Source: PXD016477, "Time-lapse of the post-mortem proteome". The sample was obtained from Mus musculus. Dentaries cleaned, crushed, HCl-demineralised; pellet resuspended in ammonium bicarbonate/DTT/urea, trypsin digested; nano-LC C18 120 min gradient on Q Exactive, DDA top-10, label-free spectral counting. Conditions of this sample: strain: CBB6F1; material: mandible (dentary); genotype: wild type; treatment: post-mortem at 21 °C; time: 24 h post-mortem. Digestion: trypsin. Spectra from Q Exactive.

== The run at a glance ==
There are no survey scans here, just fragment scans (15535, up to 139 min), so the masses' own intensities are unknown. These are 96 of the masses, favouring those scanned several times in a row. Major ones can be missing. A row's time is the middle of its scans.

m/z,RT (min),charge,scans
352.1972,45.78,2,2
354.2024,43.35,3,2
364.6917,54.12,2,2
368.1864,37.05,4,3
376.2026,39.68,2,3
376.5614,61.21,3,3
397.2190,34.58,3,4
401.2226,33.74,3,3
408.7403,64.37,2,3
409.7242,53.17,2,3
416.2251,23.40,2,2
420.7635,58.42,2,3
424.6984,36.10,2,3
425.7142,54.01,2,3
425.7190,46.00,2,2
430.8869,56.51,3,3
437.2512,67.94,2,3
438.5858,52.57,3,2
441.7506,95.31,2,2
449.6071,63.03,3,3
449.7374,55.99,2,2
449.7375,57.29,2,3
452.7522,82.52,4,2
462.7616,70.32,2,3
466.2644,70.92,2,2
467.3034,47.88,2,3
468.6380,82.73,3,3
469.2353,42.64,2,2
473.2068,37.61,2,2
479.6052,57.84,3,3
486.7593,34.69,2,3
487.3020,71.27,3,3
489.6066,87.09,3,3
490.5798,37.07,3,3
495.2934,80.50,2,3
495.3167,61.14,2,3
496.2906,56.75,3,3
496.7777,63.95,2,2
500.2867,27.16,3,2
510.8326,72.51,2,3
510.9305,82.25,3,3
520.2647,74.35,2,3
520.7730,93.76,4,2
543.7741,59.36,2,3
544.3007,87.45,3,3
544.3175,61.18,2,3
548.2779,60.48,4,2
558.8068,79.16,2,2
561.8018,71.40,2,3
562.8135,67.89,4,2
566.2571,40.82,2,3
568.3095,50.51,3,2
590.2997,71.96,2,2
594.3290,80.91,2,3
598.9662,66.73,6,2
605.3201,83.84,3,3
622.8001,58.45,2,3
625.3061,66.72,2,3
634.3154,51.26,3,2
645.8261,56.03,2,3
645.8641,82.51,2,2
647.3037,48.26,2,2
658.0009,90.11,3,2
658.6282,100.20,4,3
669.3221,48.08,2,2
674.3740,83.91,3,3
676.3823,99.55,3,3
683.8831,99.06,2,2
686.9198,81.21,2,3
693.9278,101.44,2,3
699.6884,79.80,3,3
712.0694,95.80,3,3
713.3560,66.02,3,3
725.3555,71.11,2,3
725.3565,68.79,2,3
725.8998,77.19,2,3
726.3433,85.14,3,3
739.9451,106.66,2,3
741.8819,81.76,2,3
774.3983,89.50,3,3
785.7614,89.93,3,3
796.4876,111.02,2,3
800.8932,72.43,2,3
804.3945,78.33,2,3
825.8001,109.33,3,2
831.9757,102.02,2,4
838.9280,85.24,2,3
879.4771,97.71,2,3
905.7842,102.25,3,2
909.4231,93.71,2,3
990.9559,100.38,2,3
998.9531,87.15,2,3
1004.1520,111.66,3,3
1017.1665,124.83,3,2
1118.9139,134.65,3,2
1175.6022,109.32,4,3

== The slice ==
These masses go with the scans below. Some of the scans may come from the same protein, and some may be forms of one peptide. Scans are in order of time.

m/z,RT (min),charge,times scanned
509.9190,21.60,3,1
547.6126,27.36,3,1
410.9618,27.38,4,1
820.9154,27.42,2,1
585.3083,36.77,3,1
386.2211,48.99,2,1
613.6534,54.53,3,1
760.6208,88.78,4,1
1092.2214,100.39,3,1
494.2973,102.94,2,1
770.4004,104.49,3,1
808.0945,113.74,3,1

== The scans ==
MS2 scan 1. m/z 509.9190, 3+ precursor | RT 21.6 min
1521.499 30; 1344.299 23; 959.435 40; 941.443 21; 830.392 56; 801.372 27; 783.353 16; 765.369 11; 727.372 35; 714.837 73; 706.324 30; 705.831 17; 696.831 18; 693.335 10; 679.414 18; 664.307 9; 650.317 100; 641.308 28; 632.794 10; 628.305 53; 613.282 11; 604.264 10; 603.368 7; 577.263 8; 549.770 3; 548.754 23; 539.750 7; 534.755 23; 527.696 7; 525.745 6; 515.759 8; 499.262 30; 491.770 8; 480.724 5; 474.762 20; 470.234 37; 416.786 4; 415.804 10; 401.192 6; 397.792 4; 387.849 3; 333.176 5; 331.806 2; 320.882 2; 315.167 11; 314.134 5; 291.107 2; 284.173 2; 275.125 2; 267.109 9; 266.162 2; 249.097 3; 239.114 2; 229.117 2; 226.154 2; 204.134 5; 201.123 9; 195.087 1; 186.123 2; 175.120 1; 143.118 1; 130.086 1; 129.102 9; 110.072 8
Peak labels: 204.134 y2 | 333.176 y3 | 470.234 y4 | 664.307 y6 | 801.372 y7 | 401.192 y7++ | 650.317 y12++ | 714.837 y13++ | 229.117 b2 | 499.262 b5 | 727.372 b7 | 129.102 y1-H2O | 130.086 y1-NH3 | 186.123 y2-H2O | 315.167 y3-H2O | 641.308 y12-H2O++ | 705.831 y13-H2O++ | 706.324 y13-NH3++ | 201.123 a2 | 195.087 int. HG | 239.114 int. HE-CO | 249.097 int. HE-H2O | 267.109 int. HE | 275.125 int. HH | 110.072 immonium H
Putative peptide: VEGGRIDHGHHEGK
Estimated confidence: 99%
Source protein: Alkaline phosphatase, tissue-nonspecific isozyme (Alpl, P09242)

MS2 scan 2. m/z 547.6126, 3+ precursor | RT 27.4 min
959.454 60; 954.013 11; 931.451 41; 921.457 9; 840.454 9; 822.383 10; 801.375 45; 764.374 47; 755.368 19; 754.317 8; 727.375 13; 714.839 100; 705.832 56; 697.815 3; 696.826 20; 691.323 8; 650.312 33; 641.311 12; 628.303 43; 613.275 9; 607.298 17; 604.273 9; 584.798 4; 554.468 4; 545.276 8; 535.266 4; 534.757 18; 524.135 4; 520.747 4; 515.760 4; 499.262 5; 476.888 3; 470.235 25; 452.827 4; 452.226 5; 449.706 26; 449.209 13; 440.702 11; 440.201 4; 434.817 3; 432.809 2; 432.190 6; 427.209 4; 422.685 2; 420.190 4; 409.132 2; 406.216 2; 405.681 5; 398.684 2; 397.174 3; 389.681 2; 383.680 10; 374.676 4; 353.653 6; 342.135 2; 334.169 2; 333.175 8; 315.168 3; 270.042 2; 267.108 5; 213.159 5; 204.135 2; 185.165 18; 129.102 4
Compared with scan 1, this peptide measures about 113.08 Da heavier. The peaks in common include scan 1's y2, y3, y4, y7, y12++ and y13++. Shifted by that mass: that scan's b7 to 840.454 (b8 here).
Peak labels: 204.135 y2 | 333.175 y3 | 470.235 y4 | 607.298 y5 | 801.375 y7 | 650.312 y12++ | 714.839 y13++ | 764.374 y14++ | 213.159 b2 | 840.454 b8 | 129.102 y1-H2O | 315.168 y3-H2O | 452.226 y4-H2O | 449.706 y8-H2O++ | 641.311 y12-H2O++ | 705.832 y13-H2O++ | 755.368 y14-H2O++ | 185.165 a2 | 267.108 int. HE
Putative peptide: LVEGGRIDHGHHEGK
Estimated confidence: 99%
Source protein: Alkaline phosphatase, tissue-nonspecific isozyme (Alpl, P09242)

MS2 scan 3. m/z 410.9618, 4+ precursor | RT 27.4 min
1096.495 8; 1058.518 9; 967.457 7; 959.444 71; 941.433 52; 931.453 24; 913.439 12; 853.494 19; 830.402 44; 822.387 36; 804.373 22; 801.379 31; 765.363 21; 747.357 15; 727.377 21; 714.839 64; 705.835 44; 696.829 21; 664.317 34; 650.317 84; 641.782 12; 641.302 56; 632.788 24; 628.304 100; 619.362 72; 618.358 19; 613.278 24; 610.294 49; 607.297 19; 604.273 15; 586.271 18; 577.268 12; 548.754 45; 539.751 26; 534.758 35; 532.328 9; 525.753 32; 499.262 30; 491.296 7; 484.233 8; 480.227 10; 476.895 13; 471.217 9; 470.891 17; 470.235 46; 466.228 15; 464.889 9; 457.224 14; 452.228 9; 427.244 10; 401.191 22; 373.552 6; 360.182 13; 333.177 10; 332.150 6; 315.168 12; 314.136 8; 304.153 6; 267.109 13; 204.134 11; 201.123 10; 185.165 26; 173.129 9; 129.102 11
Same neutral mass as scan 2, at another charge and at about the same time. The peaks in common include that scan's y2, y3, y4, y5, y7, y12++ and y13++.
Peak labels: 204.134 y2 | 333.177 y3 | 470.235 y4 | 607.297 y5 | 304.153 y5++ | 664.317 y6 | 801.379 y7 | 401.191 y7++ | 650.317 y12++ | 714.839 y13++ | 476.895 y13+++ | 129.102 y1-H2O | 315.168 y3-H2O | 452.228 y4-H2O | 705.835 y13-H2O++ | 185.165 a2
Putative peptide: LVEGGRIDHGHHEGK
Estimated confidence: 99%
Source protein: Alkaline phosphatase, tissue-nonspecific isozyme (Alpl, P09242)

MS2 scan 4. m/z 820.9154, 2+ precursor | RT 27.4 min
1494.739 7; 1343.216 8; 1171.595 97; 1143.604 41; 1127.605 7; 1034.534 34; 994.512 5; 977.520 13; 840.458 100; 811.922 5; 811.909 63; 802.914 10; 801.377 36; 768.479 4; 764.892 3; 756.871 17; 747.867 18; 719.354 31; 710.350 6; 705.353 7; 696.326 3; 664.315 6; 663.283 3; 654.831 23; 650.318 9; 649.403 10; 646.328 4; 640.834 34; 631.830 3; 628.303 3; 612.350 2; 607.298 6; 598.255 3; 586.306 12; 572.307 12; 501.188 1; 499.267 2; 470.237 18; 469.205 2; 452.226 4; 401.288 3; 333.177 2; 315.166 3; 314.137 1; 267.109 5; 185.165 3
The same neutral mass as scan 2, in a different charge state and at about the same time. The peaks in common include that scan's b8, y3, y4, y5, y7 and y12++.
Peak labels: 333.177 y3 | 470.237 y4 | 607.298 y5 | 664.315 y6 | 801.377 y7 | 650.318 y12++ | 612.350 b6 | 840.458 b8 | 977.520 b9 | 1034.534 b10 | 1171.595 b11 | 586.306 b11++ | 654.831 b12++ | 719.354 b13++ | 1494.739 b14 | 747.867 b14++ | 315.166 y3-H2O | 452.226 y4-H2O | 646.328 b12-NH3++ | 710.350 b13-H2O++ | 185.165 a2 | 1143.604 a11 | 811.909 precursor-H2O++ | 267.109 int. HE | 469.205 int. HGHH
Putative peptide: LVEGGRIDHGHHEGK
Estimated confidence: 99%
Source protein: Alkaline phosphatase, tissue-nonspecific isozyme (Alpl, P09242)

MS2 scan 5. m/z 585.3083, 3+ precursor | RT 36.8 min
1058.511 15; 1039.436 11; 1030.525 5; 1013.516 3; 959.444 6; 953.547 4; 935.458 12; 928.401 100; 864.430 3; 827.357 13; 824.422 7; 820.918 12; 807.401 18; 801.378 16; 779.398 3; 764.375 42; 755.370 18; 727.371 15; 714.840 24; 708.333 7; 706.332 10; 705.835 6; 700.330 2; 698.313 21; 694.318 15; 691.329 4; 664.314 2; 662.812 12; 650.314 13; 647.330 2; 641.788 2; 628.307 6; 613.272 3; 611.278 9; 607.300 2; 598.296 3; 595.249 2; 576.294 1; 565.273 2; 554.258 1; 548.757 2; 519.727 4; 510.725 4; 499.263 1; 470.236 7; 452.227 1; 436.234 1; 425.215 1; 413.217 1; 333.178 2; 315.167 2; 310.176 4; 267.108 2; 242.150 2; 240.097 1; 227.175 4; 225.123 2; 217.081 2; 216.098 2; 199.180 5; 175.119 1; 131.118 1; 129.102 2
Relative to scan 3, the neutral mass is about 113.08 Da heavier. The peaks in common include that scan's y3, y4, y5, y6, y7, y12++ and y13++.
Peak labels: 333.178 y3 | 470.236 y4 | 607.300 y5 | 664.314 y6 | 801.378 y7 | 650.314 y12++ | 714.840 y13++ | 764.375 y14++ | 820.918 y15++ | 227.175 b2 | 953.547 b9 | 129.102 y1-H2O | 315.167 y3-H2O | 452.227 y4-H2O | 705.835 y13-H2O++ | 706.332 y13-NH3++ | 755.370 y14-H2O++ | 199.180 a2
Putative peptide: LLVEGGRIDHGHHEGK
Estimated confidence: 99%
Source protein: Alkaline phosphatase, tissue-nonspecific isozyme (Alpl, P09242)

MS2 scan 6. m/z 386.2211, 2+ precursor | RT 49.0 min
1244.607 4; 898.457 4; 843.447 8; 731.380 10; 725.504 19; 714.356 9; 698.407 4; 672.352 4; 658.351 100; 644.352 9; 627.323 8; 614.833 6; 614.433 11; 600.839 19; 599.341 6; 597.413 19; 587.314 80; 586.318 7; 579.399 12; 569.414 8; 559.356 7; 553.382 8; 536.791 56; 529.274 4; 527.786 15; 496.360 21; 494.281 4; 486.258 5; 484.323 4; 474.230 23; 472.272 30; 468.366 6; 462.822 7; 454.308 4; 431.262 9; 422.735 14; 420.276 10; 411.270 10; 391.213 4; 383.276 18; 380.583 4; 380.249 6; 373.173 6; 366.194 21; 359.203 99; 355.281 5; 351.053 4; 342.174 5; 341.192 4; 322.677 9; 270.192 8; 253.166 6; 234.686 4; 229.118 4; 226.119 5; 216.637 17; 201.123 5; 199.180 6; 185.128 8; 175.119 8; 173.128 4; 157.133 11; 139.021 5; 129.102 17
Peak labels: 175.119 y1 | 359.203 y3 | 474.230 y4 | 587.314 y5 | 658.351 y6 | 185.128 b2 | 341.192 y3-H2O | 342.174 y3-NH3 | 157.133 a2
Putative peptide: LALDPSR
Estimated confidence: 99%
Source protein: Alkaline phosphatase, tissue-nonspecific isozyme (Alpl, P09242) (or a close relative)

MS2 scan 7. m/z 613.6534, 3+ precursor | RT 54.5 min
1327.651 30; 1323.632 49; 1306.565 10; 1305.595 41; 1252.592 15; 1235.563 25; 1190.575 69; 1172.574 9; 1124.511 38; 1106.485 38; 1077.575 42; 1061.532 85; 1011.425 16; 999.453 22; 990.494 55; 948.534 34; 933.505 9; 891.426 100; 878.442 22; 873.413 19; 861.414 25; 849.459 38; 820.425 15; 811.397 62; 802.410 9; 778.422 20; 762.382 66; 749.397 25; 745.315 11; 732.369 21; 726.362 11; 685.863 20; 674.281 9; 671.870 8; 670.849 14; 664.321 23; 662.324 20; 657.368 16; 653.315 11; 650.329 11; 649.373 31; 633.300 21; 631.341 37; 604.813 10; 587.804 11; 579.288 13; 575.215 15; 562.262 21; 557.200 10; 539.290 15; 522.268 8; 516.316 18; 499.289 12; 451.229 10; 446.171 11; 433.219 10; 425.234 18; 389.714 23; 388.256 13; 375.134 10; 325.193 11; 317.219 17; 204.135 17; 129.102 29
Peak labels: 204.135 y2 | 317.219 y3 | 388.256 y4 | 516.316 y5 | 631.341 y6 | 762.382 y7 | 891.426 y8 | 990.494 y9 | 1061.532 y10 | 1190.575 y11 | 664.321 y12++ | 649.373 b6 | 325.193 b6++ | 778.422 b7 | 389.714 b7++ | 849.459 b8 | 425.234 b8++ | 948.534 b9 | 1077.575 b10 | 539.290 b10++ | 604.813 b11++ | 1323.632 b12 | 662.324 b12++ | 129.102 y1-H2O | 499.289 y5-NH3 | 873.413 y8-H2O | 522.268 y10-H2O++ | 1172.574 y11-H2O | 653.315 b12-H2O++ | 375.134 int. MDQ | 446.171 int. MDQA | 451.229 int. ALHE
Putative peptide: AKQALHEAVEMDQAIGK
Estimated confidence: 99%
Source protein: Alkaline phosphatase, tissue-nonspecific isozyme (Alpl, P09242)

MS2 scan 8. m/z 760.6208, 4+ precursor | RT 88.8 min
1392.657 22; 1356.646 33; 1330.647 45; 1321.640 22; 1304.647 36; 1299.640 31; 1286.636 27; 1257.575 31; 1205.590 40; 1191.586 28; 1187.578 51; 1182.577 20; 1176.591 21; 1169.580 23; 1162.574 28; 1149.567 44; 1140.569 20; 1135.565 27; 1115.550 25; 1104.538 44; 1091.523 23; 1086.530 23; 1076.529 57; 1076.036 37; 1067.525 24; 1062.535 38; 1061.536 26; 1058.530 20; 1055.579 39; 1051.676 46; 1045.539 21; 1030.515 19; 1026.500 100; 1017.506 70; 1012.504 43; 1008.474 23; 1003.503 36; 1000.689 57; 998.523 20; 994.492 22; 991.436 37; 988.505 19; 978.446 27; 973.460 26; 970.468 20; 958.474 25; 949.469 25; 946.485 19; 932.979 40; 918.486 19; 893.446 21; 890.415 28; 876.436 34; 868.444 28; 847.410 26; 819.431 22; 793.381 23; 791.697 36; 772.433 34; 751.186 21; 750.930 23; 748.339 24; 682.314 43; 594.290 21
Peak labels: 890.415 b9 | 1104.538 b11 | 1205.590 b12 | 1304.647 b13 | 1026.500 b20++ | 1076.036 b21++ | 1149.567 b22++ | 1330.647 b26++ | 970.468 y9-H2O | 973.460 b10-H2O | 1086.530 b11-H2O | 1187.578 b12-H2O | 594.290 b12-H2O++ | 1286.636 b13-H2O | 949.469 b19-NH3++ | 1017.506 b20-H2O++ | 1067.525 b21-NH3++ | 1140.569 b22-H2O++ | 1191.586 b23-NH3++ | 1321.640 b26-H2O++ | 1076.529 b21++ 13C
Putative peptide: AGAMTSQKDTLTVVTADHSHVFTFGGYTP
Estimated confidence: 90%
Source protein: Alkaline phosphatase, tissue-nonspecific isozyme (Alpl, P09242)

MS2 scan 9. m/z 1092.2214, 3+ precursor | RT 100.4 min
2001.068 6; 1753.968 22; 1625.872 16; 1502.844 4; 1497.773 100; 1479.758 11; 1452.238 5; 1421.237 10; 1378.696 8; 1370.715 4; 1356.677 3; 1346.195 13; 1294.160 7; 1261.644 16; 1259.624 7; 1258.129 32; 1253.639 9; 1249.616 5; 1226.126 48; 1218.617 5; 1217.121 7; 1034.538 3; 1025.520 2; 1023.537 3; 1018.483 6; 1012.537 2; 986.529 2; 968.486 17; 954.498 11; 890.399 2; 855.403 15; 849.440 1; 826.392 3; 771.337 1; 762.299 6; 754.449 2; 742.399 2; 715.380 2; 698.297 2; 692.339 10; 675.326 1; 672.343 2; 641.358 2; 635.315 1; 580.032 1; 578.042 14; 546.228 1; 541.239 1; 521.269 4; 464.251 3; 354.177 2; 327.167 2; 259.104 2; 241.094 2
Peak labels: 464.251 y4 | 521.269 y5 | 635.315 y6 | 692.339 y7 | 855.403 y8 | 968.486 y9 | 1497.773 y14 | 1625.872 y15 | 1753.968 y16 | 1258.129 y23++ | 1378.696 y26++ | 1452.238 y27++ | 259.104 b3 | 1479.758 y14-H2O | 1226.126 y23-CH4SO++ | 1249.616 y23-NH3++ | 241.094 b3-H2O | 354.177 b4-H2O | 672.343 b7-NH3
Putative peptide: GNSIFGLAPM[+15.9949]VSDTDKKPFTAILYGNGPGYK
Estimated confidence: 90%
Source protein: Alkaline phosphatase, tissue-nonspecific isozyme (Alpl, P09242)

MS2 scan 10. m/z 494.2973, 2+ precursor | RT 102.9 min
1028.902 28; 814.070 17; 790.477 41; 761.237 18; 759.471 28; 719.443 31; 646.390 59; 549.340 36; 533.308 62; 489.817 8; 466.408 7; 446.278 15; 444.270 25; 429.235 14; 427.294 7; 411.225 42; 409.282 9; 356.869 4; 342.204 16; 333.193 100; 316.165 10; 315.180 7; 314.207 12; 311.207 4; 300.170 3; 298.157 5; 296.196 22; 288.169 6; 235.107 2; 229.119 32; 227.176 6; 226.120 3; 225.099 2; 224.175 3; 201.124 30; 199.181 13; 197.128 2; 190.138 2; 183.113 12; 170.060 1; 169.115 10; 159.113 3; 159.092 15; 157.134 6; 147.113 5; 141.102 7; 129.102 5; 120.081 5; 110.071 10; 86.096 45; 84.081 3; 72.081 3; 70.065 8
Peak labels: 147.113 y1 | 333.193 y2 | 446.278 y3 | 533.308 y4 | 646.390 y5 | 759.471 y6 | 229.119 b2 | 342.204 b3 | 129.102 y1-H2O | 315.180 y2-H2O | 316.165 y2-NH3 | 201.124 a2 | 314.207 a3 | 199.181 int. LI-CO | 227.176 int. LI | 300.170 int. IW | 427.294 int. LISI | 429.235 int. DLIS | 84.081 immonium K-NH3 | 86.096 immonium L/I | 159.092 immonium W
Putative peptide: LDLISIWK
Estimated confidence: 99%
Source protein: Alkaline phosphatase, tissue-nonspecific isozyme (Alpl, P09242)

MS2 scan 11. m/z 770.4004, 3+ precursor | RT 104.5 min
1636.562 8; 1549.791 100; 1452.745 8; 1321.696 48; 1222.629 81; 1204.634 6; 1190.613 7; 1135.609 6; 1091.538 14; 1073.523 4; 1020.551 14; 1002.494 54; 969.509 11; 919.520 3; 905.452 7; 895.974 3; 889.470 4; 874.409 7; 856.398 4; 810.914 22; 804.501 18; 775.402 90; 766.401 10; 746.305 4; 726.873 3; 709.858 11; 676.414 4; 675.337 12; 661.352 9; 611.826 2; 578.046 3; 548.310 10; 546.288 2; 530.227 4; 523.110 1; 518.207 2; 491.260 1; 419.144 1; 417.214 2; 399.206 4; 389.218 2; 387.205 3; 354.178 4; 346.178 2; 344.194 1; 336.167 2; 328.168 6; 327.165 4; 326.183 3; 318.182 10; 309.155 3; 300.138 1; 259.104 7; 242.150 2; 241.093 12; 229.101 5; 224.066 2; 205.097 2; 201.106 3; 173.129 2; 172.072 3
Compared with scan 9, this peptide measures about 965.46 Da lighter. Recurring here: that scan's b3. Shifted by that mass, divided by the ion's charge: scan 9's y23++ to 775.402 (y14++ here), y26++ to 895.974 (y17++ here), y27++ to 969.509 (y18++ here).
Peak labels: 548.310 y5 | 676.414 y6 | 804.501 y7 | 919.520 y8 | 1135.609 y10 | 1222.629 y11 | 611.826 y11++ | 1321.696 y12 | 661.352 y12++ | 1452.745 y13 | 726.873 y13++ | 1549.791 y14 | 775.402 y14++ | 810.914 y15++ | 895.974 y17++ | 969.509 y18++ | 172.072 b2 | 259.104 b3 | 1204.634 y11-H2O | 766.401 y14-H2O++ | 241.093 b3-H2O | 354.178 b4-H2O | 201.106 int. PM-CO | 205.097 int. FG | 229.101 int. PM | 242.150 int. GLA | 300.138 int. APM | 318.182 int. IFG | 328.168 int. PMV | 346.178 int. PFT | 389.218 int. FGLA | 399.206 int. APMV | 417.214 int. PFTA | 419.144 int. SDTD | 530.227 int. PMVSD
Putative peptide: GNSIFGLAPMVSDTDKKPFTAI
Estimated confidence: 99%
Source protein: Alkaline phosphatase, tissue-nonspecific isozyme (Alpl, P09242)

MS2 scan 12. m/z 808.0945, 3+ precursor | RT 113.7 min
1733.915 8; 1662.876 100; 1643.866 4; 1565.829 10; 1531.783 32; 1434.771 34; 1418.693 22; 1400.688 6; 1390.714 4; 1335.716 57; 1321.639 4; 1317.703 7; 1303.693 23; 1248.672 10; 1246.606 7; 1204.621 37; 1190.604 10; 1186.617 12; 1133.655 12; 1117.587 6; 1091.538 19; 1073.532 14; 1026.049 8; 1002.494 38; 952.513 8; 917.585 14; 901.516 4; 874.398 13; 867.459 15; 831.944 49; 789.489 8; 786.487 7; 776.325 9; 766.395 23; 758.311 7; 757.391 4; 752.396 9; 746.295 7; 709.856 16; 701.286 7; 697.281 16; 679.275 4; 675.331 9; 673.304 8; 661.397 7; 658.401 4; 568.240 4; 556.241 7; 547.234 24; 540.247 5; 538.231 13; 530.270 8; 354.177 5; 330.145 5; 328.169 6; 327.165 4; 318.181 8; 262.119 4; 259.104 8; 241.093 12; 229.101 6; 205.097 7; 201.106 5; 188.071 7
Compared with scan 11, this peptide measures about 113.08 Da heavier. Shared peaks include scan 11's b3. Shifted by that mass: that scan's y5 to 661.397 (y6 here), y6 to 789.489 (y7 here), y7 to 917.585 (y8 here), y10 to 1248.672 (y11 here), y11 to 1335.716 (y12 here).
Peak labels: 661.397 y6 | 789.489 y7 | 917.585 y8 | 1133.655 y10 | 1248.672 y11 | 1335.716 y12 | 1434.771 y13 | 1565.829 y14 | 1662.876 y15 | 831.944 y15++ | 1733.915 y16 | 867.459 y16++ | 952.513 y18++ | 1026.049 y19++ | 259.104 b3 | 1317.703 y12-H2O | 1117.587 y21-NH3++ | 241.093 b3-H2O | 354.177 b4-H2O | 201.106 int. PM-CO | 205.097 int. FG | 229.101 int. PM | 318.181 int. IFG | 328.169 int. PMV
Putative peptide: GNSIFGLAPMVSDTDKKPFTAIL
Estimated confidence: 99%
Source protein: Alkaline phosphatase, tissue-nonspecific isozyme (Alpl, P09242)

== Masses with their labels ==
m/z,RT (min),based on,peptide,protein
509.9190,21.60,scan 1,VEGGRIDHGHHEGK,Alpl
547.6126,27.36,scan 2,LVEGGRIDHGHHEGK,Alpl
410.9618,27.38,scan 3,LVEGGRIDHGHHEGK,Alpl
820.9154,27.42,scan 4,LVEGGRIDHGHHEGK,Alpl
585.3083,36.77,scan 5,LLVEGGRIDHGHHEGK,Alpl
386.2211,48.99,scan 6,LALDPSR,Alpl (or a close relative)
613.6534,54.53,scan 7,AKQALHEAVEMDQAIGK,Alpl
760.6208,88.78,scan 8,AGAMTSQKDTLTVVTADHSHVFTFGGYTP,Alpl
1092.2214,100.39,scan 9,GNSIFGLAPM[+15.9949]VSDTDKKPFTAILYGNGPGYK,Alpl
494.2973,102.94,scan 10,LDLISIWK,Alpl
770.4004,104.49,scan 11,GNSIFGLAPMVSDTDKKPFTAI,Alpl
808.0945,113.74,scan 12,GNSIFGLAPMVSDTDKKPFTAIL,Alpl

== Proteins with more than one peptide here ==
- Scans 1, 2, 3, 4, 5, 6, 7, 8, 9, 10, 11 and 12: 10 peptides of Alkaline phosphatase, tissue-nonspecific isozyme (Alpl, P09242). These scans cover residues 250-257, 276-282, 329-390 and 392-422 of its 524 residues. 1 of the peptides could also come from a close relative.